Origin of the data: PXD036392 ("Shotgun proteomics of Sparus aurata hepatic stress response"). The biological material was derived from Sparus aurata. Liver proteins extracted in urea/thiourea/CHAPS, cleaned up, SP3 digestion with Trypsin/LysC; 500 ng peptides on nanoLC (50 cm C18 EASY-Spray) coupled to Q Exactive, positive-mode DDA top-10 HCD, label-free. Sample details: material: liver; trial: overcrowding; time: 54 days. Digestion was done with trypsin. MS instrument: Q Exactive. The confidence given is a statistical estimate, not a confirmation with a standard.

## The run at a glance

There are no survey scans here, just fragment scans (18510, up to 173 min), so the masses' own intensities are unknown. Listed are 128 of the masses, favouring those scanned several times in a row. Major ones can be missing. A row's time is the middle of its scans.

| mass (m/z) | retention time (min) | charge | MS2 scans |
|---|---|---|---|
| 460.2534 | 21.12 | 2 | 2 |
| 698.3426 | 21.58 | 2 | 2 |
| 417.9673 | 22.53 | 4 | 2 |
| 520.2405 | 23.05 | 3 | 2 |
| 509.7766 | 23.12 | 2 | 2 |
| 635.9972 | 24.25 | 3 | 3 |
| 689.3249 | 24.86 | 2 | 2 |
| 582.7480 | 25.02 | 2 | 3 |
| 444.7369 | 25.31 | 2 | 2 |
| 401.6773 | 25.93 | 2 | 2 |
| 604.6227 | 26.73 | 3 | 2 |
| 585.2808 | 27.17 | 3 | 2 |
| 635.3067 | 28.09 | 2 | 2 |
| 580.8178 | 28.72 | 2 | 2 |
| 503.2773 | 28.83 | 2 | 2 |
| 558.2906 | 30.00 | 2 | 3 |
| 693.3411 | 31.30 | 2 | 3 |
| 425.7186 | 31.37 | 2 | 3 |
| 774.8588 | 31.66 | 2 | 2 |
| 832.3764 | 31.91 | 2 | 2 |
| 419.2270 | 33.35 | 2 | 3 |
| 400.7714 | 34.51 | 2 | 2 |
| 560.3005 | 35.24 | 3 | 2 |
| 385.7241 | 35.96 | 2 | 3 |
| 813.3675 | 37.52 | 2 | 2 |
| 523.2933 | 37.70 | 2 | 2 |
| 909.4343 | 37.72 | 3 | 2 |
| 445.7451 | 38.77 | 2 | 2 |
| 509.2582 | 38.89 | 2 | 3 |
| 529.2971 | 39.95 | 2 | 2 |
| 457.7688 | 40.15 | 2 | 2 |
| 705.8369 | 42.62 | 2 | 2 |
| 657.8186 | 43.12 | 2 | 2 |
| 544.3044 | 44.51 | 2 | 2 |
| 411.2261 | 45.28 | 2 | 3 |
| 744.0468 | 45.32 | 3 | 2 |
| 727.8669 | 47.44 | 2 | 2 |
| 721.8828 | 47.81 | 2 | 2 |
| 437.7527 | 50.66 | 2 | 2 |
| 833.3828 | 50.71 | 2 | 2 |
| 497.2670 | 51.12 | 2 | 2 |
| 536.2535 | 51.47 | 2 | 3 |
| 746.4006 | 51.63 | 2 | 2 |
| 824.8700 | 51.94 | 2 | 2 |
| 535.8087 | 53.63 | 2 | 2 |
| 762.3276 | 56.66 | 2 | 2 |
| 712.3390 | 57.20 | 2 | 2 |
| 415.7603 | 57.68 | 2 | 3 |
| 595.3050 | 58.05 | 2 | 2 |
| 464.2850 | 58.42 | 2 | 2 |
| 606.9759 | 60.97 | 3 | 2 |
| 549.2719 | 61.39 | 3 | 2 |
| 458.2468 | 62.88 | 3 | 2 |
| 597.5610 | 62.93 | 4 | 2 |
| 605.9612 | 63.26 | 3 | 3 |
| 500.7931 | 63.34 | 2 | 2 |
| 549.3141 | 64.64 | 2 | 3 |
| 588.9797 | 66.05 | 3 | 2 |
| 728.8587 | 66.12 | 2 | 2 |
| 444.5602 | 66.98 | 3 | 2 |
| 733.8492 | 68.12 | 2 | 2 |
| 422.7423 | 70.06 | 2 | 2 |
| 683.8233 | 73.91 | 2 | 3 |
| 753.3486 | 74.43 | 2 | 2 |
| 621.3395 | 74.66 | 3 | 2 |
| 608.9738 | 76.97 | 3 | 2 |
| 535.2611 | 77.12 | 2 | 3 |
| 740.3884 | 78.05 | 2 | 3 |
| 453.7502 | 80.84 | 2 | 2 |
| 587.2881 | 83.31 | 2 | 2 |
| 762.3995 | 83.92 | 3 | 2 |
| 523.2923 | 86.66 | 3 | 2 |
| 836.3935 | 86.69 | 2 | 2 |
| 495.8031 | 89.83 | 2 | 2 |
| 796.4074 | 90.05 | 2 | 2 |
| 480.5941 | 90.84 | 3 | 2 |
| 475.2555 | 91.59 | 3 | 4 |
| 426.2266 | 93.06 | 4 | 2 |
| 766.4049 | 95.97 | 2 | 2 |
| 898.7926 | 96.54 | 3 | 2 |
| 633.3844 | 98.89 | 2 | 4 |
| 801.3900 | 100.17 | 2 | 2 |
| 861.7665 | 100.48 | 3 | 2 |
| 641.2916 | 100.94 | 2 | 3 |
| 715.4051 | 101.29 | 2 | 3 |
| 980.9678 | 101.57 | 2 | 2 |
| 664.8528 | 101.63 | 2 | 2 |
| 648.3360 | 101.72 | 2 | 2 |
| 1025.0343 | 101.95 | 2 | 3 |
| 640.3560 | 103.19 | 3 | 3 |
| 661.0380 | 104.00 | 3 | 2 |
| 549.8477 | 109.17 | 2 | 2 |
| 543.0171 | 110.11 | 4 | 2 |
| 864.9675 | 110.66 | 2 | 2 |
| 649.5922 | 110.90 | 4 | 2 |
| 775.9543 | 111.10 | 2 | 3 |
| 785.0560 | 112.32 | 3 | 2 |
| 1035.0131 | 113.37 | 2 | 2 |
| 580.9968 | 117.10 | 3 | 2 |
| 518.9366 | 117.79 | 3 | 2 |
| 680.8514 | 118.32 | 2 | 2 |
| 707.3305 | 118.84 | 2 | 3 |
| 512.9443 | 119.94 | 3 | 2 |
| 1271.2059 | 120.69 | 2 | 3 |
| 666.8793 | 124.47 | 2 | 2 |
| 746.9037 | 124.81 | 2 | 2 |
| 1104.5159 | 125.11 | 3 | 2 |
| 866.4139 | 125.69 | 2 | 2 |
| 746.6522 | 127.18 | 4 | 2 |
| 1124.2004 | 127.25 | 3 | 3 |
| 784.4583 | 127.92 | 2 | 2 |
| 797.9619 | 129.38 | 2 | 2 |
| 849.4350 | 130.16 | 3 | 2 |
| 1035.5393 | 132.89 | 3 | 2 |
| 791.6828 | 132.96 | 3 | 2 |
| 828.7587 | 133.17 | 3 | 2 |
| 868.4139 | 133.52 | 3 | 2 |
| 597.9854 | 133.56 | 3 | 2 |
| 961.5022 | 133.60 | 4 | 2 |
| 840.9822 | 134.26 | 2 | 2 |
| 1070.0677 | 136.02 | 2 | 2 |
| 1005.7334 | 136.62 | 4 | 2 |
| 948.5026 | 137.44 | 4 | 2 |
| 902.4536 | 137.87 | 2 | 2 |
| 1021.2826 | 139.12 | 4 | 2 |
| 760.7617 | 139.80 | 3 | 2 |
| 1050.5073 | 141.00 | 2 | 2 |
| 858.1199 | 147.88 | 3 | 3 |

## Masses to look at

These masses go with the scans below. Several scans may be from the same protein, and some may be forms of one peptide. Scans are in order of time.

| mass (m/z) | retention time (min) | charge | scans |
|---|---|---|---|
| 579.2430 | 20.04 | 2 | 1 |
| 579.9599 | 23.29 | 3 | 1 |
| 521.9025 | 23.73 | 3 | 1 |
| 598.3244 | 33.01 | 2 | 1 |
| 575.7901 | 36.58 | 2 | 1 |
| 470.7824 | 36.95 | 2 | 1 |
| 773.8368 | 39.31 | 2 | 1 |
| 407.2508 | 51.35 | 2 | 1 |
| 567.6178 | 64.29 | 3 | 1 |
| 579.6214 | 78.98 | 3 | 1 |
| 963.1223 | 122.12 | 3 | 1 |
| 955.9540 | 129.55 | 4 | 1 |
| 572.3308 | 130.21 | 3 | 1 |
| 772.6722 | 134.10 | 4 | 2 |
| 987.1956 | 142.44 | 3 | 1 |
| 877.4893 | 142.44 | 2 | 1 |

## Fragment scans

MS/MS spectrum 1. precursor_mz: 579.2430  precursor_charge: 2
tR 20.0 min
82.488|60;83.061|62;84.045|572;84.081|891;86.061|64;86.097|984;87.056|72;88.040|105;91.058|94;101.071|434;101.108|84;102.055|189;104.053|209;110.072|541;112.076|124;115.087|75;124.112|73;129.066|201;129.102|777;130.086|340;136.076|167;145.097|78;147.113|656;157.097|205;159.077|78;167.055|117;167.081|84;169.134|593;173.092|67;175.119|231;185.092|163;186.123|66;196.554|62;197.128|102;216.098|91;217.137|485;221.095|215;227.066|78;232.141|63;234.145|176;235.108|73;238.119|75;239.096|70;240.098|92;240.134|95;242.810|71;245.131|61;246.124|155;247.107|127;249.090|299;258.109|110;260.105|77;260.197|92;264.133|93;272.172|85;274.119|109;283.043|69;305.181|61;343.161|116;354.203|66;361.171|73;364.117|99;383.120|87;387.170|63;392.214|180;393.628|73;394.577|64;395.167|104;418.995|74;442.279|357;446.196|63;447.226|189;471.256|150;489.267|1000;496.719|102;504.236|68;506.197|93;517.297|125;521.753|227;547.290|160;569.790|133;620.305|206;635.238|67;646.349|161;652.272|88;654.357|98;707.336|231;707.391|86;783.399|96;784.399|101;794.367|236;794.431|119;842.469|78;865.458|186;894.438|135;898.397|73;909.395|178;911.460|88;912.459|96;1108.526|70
Peaks accounted for: {"147.11": "y(1)+ +K", "234.15": "y(2)+ +S", "305.18": "y(3)+ +A", "392.21": "y(4)+ +S", "489.27": "y(5)+ +P", "620.31": "y(6)+ +M", "707.34": "y(7)+ +S", "794.37": "y(8)+ +S", "909.40": "y(9)+ +D", "249.09": "b(2)+ +M[Oxidation]T", "364.12": "b(3)+ +D", "129.10": "y(1)-H2O+", "130.09": "y(1)-NH3+", "471.26": "y(5)-H2O+", "446.20": "y(9)-H2O++", "496.72": "y(10)-H2O++", "185.09": "b(2)-CH4SO+", "221.10": "a(2)+", "343.16": "int. PSAS", "387.17": "int. MPSA", "84.08": "imm K-NH3", "88.04": "imm D", "101.11": "imm K", "104.05": "imm M"}
Top hit: M[Oxidation]TDSSMPSASK
Confidence in the match: confident
Lower-ranked matches: none close
From: Myosin, heavy chain 11a, smooth muscle (MYH11, A0A671WGG3)

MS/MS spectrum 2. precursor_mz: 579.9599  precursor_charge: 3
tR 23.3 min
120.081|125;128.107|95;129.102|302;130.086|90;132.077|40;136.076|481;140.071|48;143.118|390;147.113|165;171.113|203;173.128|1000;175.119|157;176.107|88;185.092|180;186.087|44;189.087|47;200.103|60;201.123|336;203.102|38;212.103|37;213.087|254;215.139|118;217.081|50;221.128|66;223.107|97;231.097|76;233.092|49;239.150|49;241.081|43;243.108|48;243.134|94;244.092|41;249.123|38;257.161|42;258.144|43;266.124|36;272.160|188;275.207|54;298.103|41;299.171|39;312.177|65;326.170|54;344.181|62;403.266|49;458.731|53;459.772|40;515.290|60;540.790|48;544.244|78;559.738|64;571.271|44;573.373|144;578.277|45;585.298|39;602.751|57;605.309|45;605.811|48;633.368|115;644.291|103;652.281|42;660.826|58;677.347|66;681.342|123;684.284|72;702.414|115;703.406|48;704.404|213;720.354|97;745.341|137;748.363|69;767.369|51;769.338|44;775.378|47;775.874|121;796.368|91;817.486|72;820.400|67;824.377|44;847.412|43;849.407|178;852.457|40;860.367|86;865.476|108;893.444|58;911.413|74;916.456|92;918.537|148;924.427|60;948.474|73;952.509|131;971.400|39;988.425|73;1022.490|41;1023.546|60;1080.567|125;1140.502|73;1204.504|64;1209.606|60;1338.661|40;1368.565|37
Peaks accounted for: {"147.11": "y(1)+ +K", "275.21": "y(2)+ +K", "403.27": "y(3)+ +Q", "573.37": "y(5)+ +GI", "702.41": "y(6)+ +E", "865.48": "y(7)+ +Y", "952.51": "y(8)+ +S", "1023.55": "y(9)+ +A", "1080.57": "y(10)+ +G", "540.79": "y(10)++", "1209.61": "y(11)+ +E", "605.31": "y(11)++", "1338.66": "y(12)+ +E", "720.35": "y(13)++ +T", "171.11": "b(2)+ +VA", "299.17": "b(3)+ +Q", "129.10": "y(1)-H2O+", "130.09": "y(1)-NH3+", "660.83": "y(12)-H2O++", "775.38": "y(14)-H2O++", "775.87": "y(14)-NH3++", "769.34": "b(8)-NH3+", "1204.50": "b(12)-H2O+", "143.12": "a(2)+", "136.08": "imm Y", "605.81": "y(11)++ isotope"}
Top hit: VAQTEEGASYEGIQKK
Confidence in the match: confident
Lower-ranked matches: none close
From: 10-formyltetrahydrofolate dehydrogenase (ALDH1L2, A0A671WGF7)

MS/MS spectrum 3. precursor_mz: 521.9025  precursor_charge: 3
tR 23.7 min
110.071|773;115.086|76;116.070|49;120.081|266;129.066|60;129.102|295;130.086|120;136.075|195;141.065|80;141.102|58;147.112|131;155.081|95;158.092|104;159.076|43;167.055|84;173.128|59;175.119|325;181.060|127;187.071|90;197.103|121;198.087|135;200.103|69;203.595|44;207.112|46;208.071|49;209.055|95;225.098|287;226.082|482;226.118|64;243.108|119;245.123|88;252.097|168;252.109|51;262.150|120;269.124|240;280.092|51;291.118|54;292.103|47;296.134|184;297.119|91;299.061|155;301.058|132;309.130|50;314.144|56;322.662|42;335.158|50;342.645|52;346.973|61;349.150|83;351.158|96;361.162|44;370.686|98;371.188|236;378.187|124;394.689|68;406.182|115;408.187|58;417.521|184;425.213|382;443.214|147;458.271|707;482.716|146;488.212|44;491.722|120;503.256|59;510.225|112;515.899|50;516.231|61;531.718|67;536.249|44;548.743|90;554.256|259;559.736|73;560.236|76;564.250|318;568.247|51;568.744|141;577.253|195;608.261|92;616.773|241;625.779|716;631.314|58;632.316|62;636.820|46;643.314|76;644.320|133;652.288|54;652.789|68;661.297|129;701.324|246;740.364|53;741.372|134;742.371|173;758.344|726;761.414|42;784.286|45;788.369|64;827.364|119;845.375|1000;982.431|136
Peaks accounted for: {"175.12": "y(1)+ +R", "262.15": "y(2)+ +S", "425.21": "y(3)+ +Y", "554.26": "y(4)+ +E", "701.32": "y(5)+ +F", "758.34": "y(6)+ +G", "845.38": "y(7)+ +S", "982.43": "y(8)+ +H", "491.72": "y(8)++", "548.74": "y(9)++ +N", "577.25": "y(10)++ +G", "625.78": "y(11)++ +P", "417.52": "y(11)+++", "661.30": "y(12)++ +A", "243.11": "b(2)+ +QN", "314.14": "b(3)+ +A", "158.09": "y(1)-NH3+", "245.12": "y(2)-NH3+", "408.19": "y(3)-NH3+", "536.25": "y(4)-H2O+", "827.36": "y(7)-H2O+", "482.72": "y(8)-H2O++", "568.25": "y(10)-H2O++", "568.74": "y(10)-NH3++", "616.77": "y(11)-H2O++", "652.29": "y(12)-H2O++", "652.79": "y(12)-NH3++", "225.10": "b(2)-H2O+", "226.08": "b(2)-NH3+", "296.13": "b(3)-H2O+", "297.12": "b(3)-NH3+", "564.25": "b(6)-H2O+", "351.16": "b(7)-H2O++", "515.90": "precursor-H2O+++", "155.08": "int. PG", "226.12": "int. APG", "252.11": "int. NH", "269.12": "int. PGN", "309.13": "int. GNH", "406.18": "int. PGNH", "110.07": "imm H", "120.08": "imm F", "136.08": "imm Y", "516.23": "precursor-H2O+++ isotope"}
Top hit: QNAPGNHSGFEYSR
Confidence in the match: confident
Lower-ranked matches: none close
From: Cystathionine gamma-lyase (CTH, A0A671Z3I2)

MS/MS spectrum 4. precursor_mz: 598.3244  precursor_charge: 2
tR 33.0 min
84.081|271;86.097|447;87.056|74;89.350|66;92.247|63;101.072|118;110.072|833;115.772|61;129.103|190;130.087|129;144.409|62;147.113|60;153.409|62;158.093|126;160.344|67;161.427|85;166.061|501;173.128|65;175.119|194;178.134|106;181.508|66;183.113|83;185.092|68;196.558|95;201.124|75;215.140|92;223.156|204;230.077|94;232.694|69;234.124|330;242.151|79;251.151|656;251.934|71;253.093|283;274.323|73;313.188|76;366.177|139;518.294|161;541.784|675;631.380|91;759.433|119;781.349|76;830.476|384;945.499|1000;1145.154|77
Peaks accounted for: {"175.12": "y(1)+ +R", "518.29": "y(4)+ +LTE", "631.38": "y(5)+ +L", "759.43": "y(6)+ +Q", "830.48": "y(7)+ +A", "945.50": "y(8)+ +D", "541.78": "y(9)++ +H", "251.15": "b(2)+ +IH", "366.18": "b(3)+ +D", "158.09": "y(1)-NH3+", "223.16": "a(2)+", "215.14": "int. LT", "242.15": "int. QL", "253.09": "int. HD", "313.19": "int. AQL", "86.10": "imm L/I", "101.07": "imm Q", "110.07": "imm H"}
Top hit: IHDAQLLTER
Confidence in the match: confident
Lower-ranked matches: none close
From: Aspartate--tRNA ligase, cytoplasmic (DARS1, A0A671XKG4)

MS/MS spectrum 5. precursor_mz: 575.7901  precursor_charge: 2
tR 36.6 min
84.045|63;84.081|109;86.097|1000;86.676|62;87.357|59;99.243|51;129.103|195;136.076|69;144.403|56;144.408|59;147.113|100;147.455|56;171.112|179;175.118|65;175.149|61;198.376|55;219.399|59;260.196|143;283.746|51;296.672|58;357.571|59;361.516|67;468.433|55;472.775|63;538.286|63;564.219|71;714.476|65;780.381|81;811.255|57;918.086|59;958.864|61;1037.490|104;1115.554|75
Peaks accounted for: {"147.11": "y(1)+ +K", "260.20": "y(2)+ +I", "538.29": "y(4)+ +YD", "780.38": "y(6)+ +NQ", "1037.49": "y(9)+ +GAE", "171.11": "b(2)+ +IG", "129.10": "y(1)-H2O+", "84.05": "imm E-H2O", "84.08": "imm K-NH3", "86.10": "imm L/I", "136.08": "imm Y"}
Top hit: IGAENQYDIK
Confidence in the match: confident
Lower-ranked matches: none close
From: Uncharacterized protein (A0A671VDG2)

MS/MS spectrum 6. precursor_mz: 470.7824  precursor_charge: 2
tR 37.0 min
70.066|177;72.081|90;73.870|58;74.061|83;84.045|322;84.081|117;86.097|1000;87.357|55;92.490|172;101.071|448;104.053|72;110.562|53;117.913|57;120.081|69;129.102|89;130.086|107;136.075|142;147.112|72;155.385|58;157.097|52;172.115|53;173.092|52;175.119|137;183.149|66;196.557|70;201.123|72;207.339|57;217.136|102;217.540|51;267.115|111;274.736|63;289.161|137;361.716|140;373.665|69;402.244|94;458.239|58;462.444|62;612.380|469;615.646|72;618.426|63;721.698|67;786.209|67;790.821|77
Peaks accounted for: {"175.12": "y(1)+ +R", "289.16": "y(2)+ +N", "402.24": "y(3)+ +I", "612.38": "y(5)+ +PL", "201.12": "b(2)+ +LS", "70.07": "imm P", "84.05": "imm Q-NH3", "86.10": "imm L/I", "101.07": "imm Q"}
Top hit: LSQPLINR
Confidence in the match: confident
Lower-ranked matches: none close
From: Delta-1-pyrroline-5-carboxylate synthase (ALDH18A1, A0A671WVP4)

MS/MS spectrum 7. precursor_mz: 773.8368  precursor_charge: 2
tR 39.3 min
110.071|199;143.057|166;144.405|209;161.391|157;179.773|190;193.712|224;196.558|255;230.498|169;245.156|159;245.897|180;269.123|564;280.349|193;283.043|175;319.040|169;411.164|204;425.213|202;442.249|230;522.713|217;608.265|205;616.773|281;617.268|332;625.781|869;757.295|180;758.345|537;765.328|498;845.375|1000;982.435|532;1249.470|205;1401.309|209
Compared with scan 3, the neutral mass is about 17.03 Da lighter. Recurring here: that scan's y(3)+, y(6)+, y(7)+, y(8)+ and y(11)++.
Peaks accounted for: {"425.21": "y(3)+ +YSR", "758.35": "y(6)+ +GFE", "845.38": "y(7)+ +S", "982.44": "y(8)+ +H", "625.78": "y(11)++ +PGN", "616.77": "y(11)-H2O++", "617.27": "y(11)-NH3++", "269.12": "a(3)+", "765.33": "precursor-NH3++", "110.07": "imm H"}
Top hit: [Gln->pyro-Glu]-QNAPGNHSGFEYSR
Confidence in the match: probable
Lower-ranked matches: none close
From: Cystathionine gamma-lyase (CTH, A0A671Z3I2)

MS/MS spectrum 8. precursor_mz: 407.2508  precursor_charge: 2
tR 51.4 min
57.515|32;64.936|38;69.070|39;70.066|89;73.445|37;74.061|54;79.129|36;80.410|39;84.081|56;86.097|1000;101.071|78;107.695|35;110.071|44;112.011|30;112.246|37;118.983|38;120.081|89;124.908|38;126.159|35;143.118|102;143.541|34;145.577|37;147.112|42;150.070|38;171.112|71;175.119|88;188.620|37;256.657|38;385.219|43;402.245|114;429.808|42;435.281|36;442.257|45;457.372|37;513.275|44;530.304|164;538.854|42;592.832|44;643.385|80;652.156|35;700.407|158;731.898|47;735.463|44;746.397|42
Peaks accounted for: {"175.12": "y(1)+ +R", "402.25": "y(3)+ +NL", "530.30": "y(4)+ +Q", "643.39": "y(5)+ +L", "700.41": "y(6)+ +G", "171.11": "b(2)+ +LG", "385.22": "y(3)-NH3+", "513.28": "y(4)-NH3+", "143.12": "a(2)+", "86.10": "imm L/I", "101.07": "imm Q"}
Top hit: LGLQNLR
Confidence in the match: confident
Lower-ranked matches: none close
From: ADP-ribosylation factor (ARF5, A0A671YAY5)

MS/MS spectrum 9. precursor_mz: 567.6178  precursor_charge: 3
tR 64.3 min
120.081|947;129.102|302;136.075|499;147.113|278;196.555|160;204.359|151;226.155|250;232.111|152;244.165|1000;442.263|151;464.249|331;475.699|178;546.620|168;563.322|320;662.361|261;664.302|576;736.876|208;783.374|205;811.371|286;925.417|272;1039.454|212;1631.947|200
Peaks accounted for: {"147.11": "y(1)+ +K", "244.17": "y(2)+ +P", "464.25": "y(4)+ +GY", "563.32": "y(5)+ +V", "664.30": "b(6)+", "811.37": "b(7)+ +F", "925.42": "b(8)+ +N", "1039.45": "b(9)+ +N", "129.10": "y(1)-H2O+", "226.16": "y(2)-H2O+", "783.37": "a(7)+", "120.08": "imm F", "136.08": "imm Y"}
Top hit: ARESYGFNNVVGYPK
Confidence in the match: confident
Lower-ranked matches: none close
From: Dimethylglycine dehydrogenase, mitochondrial (DMGDH, A0A671VKX2)

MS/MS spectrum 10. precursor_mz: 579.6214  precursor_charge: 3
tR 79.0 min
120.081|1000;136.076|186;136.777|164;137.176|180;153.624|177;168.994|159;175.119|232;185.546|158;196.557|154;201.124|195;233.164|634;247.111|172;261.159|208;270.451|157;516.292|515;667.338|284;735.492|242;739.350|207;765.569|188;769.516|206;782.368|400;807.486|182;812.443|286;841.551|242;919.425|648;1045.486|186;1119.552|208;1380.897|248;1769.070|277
Peaks accounted for: {"175.12": "y(1)+ +R", "667.34": "y(5)+", "782.37": "y(6)+ +D", "919.43": "y(7)+ +H", "261.16": "b(2)+ +LF", "233.16": "a(2)+", "201.12": "int. SI", "120.08": "imm F", "136.08": "imm Y"}
Top hit: LFVEESIHDEYISR
Confidence in the match: probable
Lower-ranked matches: none close
From: 10-formyltetrahydrofolate dehydrogenase (ALDH1L2, A0A671WGF7)

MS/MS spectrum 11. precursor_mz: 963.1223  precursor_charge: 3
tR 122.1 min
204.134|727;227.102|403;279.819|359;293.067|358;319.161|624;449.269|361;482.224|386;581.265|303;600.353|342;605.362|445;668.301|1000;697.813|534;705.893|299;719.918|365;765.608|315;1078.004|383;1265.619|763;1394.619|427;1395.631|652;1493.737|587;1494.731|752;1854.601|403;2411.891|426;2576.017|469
Peaks accounted for: {"204.13": "y(2)+ +GK", "319.16": "y(3)+ +N[Deamidated]", "482.22": "y(4)+ +Y", "668.30": "y(5)+ +W", "1394.62": "y(12)+", "697.81": "y(12)++", "605.36": "b(5)+", "1265.62": "b(11)+", "1493.74": "b(13)+ +ID", "227.10": "int. PE", "1395.63": "y(12)+ isotope", "1494.73": "b(13)+ isotope"}
Top hit: KLSYITLDTDDIDPEGNETVWYN[Deamidated]GK
Confidence in the match: probable
Lower-ranked matches: none close
From: Dimethylglycine dehydrogenase, mitochondrial (DMGDH, A0A671VKX2)

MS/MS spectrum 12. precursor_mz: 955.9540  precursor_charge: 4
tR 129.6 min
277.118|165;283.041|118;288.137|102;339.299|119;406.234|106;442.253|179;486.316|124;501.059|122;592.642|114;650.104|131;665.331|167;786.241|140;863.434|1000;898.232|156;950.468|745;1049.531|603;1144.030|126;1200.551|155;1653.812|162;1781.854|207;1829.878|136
Peaks accounted for: {"665.33": "y(5)+", "863.43": "y(7)+ +PT", "950.47": "y(8)+ +S", "1049.53": "y(9)+ +V", "1781.85": "b(16)+", "277.12": "int. FE"}
Top hit: DSISVFPHISHTVTMEPDSMGQFEVVSPTVNNYR
Confidence in the match: possible
Lower-ranked matches: none close
From: Hephaestin (CP, A0A671YT73), if the peptide is right

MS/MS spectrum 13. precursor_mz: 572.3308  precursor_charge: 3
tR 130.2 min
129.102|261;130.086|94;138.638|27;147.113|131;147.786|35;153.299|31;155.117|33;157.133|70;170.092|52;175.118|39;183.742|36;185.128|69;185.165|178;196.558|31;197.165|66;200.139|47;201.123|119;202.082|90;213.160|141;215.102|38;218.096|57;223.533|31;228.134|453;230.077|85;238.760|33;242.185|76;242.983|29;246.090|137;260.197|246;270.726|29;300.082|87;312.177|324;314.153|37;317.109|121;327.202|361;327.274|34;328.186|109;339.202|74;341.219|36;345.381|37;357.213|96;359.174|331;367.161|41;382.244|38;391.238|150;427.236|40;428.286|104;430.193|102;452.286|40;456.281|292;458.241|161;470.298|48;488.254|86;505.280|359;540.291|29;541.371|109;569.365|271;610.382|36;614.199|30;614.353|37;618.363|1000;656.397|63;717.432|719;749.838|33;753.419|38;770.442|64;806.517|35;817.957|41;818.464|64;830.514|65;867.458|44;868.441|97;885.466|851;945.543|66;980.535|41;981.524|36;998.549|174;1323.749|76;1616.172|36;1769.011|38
Peaks accounted for: {"147.11": "y(1)+ +K", "260.20": "y(2)+ +L", "391.24": "y(3)+ +M", "505.28": "y(4)+ +N", "618.36": "y(5)+ +I", "717.43": "y(6)+ +V", "830.51": "y(7)+ +L", "945.54": "y(8)+ +D", "242.19": "b(2)+ +KL", "357.21": "b(3)+ +D", "456.28": "b(4)+ +V", "569.37": "b(5)+ +L", "656.40": "b(6)+ +S", "770.44": "b(7)+ +N", "885.47": "b(8)+ +D", "998.55": "b(9)+ +L", "129.10": "y(1)-H2O+", "130.09": "y(1)-NH3+", "488.25": "y(4)-NH3+", "339.20": "b(3)-H2O+", "753.42": "b(7)-NH3+", "867.46": "b(8)-H2O+", "868.44": "b(8)-NH3+", "980.54": "b(9)-H2O+", "981.52": "b(9)-NH3+", "428.29": "a(4)+", "541.37": "a(5)+", "185.17": "int. VL-CO", "200.14": "int. IN-CO", "201.12": "int. LS", "202.08": "int. SN", "213.16": "int. VL", "215.10": "int. DV", "218.10": "int. NM-CO", "228.13": "int. IN", "230.08": "int. ND", "246.09": "int. NM", "317.11": "int. SND", "327.20": "int. VIN", "328.19": "int. LDV", "359.17": "int. INM", "430.19": "int. LSND", "458.24": "int. VINM"}
Top hit: KLDVLSNDLVINMLK
Confidence in the match: confident
Lower-ranked matches: none close
From: Fructose-1,6-bisphosphatase 1 (fbp1b, A0A671VE97)

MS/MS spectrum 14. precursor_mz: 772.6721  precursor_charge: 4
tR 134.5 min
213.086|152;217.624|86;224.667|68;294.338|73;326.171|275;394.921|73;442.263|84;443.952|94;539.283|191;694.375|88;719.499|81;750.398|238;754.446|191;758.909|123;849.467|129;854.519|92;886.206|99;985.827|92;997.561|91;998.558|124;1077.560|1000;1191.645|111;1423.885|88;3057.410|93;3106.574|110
Peaks accounted for: {"750.40": "y(7)+", "849.47": "y(8)+ +V", "1077.56": "y(10)+ +PM", "539.28": "y(10)++", "754.45": "b(7)+", "997.56": "b(10)+ +VSG", "213.09": "int. PD", "326.17": "int. PDL"}
Top hit: KADIINVVSGPITYTPDLLPMVGPHQGVR
Confidence in the match: possible
Lower-ranked matches: none close
From: Dimethylglycine dehydrogenase, mitochondrial (DMGDH, A0A671VKX2), if the peptide is right

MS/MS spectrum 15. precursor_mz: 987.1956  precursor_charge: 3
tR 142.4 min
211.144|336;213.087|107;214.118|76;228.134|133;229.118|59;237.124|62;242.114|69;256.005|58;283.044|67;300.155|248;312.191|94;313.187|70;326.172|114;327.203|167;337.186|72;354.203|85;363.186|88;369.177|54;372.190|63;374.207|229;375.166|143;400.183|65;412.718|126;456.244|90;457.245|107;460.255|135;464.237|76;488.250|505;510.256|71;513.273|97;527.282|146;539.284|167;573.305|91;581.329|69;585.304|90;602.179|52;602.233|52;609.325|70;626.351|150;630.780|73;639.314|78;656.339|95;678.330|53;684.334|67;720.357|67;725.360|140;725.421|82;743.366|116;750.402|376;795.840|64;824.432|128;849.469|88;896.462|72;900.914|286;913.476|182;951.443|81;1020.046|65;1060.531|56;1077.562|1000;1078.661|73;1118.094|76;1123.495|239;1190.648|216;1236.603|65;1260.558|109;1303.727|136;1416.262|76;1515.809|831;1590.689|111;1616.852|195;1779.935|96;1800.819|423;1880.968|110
Peaks accounted for: {"750.40": "y(7)+", "849.47": "y(8)+ +V", "1077.56": "y(10)+ +PM", "539.28": "y(10)++", "1190.65": "y(11)+ +L", "1303.73": "y(12)+ +L", "1515.81": "y(14)+ +PD", "1616.85": "y(15)+ +T", "1779.94": "y(16)+ +Y", "1880.97": "y(17)+ +T", "300.16": "b(3)+ +ADI", "527.28": "b(5)+ +IN", "626.35": "b(6)+ +V", "725.42": "b(7)+ +V", "1060.53": "y(10)-NH3+", "510.26": "b(5)-NH3+", "609.33": "b(6)-NH3+", "242.11": "int. SGP", "312.19": "int. PIT", "313.19": "int. NVV", "326.17": "int. PDL", "327.20": "int. INV", "456.24": "int. DIIN"}
Top hit: ADIINVVSGPITYTPDLLPMVGPHQGVR
Confidence in the match: probable
Lower-ranked matches: none close
From: Dimethylglycine dehydrogenase, mitochondrial (DMGDH, A0A671VKX2)

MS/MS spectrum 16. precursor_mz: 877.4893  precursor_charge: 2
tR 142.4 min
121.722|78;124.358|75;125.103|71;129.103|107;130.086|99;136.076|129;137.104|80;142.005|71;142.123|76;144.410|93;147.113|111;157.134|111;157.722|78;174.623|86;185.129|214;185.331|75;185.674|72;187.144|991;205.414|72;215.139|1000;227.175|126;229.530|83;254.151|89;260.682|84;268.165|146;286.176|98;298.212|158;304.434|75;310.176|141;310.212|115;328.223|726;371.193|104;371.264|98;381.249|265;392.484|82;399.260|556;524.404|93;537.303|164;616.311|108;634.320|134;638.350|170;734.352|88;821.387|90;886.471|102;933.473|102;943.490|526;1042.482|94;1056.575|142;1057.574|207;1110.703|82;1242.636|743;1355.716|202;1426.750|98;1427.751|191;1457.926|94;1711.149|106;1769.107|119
Peaks accounted for: {"147.11": "y(1)+ +K", "310.18": "y(2)+ +Y", "537.30": "y(4)+ +NI", "638.35": "y(5)+ +T", "886.47": "y(7)+ +TF", "943.49": "y(8)+ +G", "1056.58": "y(9)+ +L", "1242.64": "y(11)+ +GE", "1355.72": "y(12)+ +I", "1426.75": "y(13)+ +A", "215.14": "b(2)+ +TI", "328.22": "b(3)+ +L", "399.26": "b(4)+ +A", "129.10": "y(1)-H2O+", "130.09": "y(1)-NH3+", "310.21": "b(3)-H2O+", "381.25": "b(4)-H2O+", "187.14": "a(2)+", "371.26": "a(4)+", "157.13": "int. LA-CO", "185.13": "int. LA", "227.18": "int. IL", "298.21": "int. ILA", "371.19": "int. AIGE", "136.08": "imm Y"}
Top hit: TILAIGELGTFTNIYK
Confidence in the match: confident
Lower-ranked matches: none close
From: Deoxyribose-phosphate aldolase (DERA, A0A671TPJ9)

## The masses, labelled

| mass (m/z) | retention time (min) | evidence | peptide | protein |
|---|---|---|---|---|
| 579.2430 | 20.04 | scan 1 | M[Oxidation]TDSSMPSASK | MYH11 |
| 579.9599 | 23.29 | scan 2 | VAQTEEGASYEGIQKK | ALDH1L2 |
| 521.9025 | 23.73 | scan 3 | QNAPGNHSGFEYSR | CTH |
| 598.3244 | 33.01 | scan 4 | IHDAQLLTER | DARS1 |
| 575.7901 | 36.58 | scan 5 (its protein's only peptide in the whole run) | IGAENQYDIK | Uncharacterized protein (A0A671VDG2) (rests on one peptide) |
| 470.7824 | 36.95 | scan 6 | LSQPLINR | ALDH18A1 |
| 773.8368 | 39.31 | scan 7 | [Gln->pyro-Glu]-QNAPGNHSGFEYSR | CTH |
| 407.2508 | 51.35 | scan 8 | LGLQNLR | ARF5 |
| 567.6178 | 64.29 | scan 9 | ARESYGFNNVVGYPK | DMGDH |
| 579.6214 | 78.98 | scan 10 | LFVEESIHDEYISR | ALDH1L2 |
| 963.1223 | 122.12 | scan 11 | KLSYITLDTDDIDPEGNETVWYN[Deamidated]GK | DMGDH |
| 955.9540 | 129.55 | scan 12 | DSISVFPHISHTVTMEPDSMGQFEVVSPTVNNYR (uncertain) | Hephaestin (A0A671YT73), if the peptide is right |
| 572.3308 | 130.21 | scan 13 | KLDVLSNDLVINMLK | fbp1b |
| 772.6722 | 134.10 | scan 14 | KADIINVVSGPITYTPDLLPMVGPHQGVR (uncertain) | DMGDH, if the peptide is right |
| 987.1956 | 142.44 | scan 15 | ADIINVVSGPITYTPDLLPMVGPHQGVR | DMGDH |
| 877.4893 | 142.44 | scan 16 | TILAIGELGTFTNIYK | DERA |

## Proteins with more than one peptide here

- Scans 2 and 10: 2 peptides of 10-formyltetrahydrofolate dehydrogenase (ALDH1L2, A0A671WGF7). These scans cover residues 213-228 and 734-747 of its 923 residues.
- Scans 9, 11 and 15: 3 peptides of Dimethylglycine dehydrogenase, mitochondrial (DMGDH, A0A671VKX2). These scans cover residues 367-394, 450-464 and 776-800 of its 870 residues. Scan 14 may belong here too.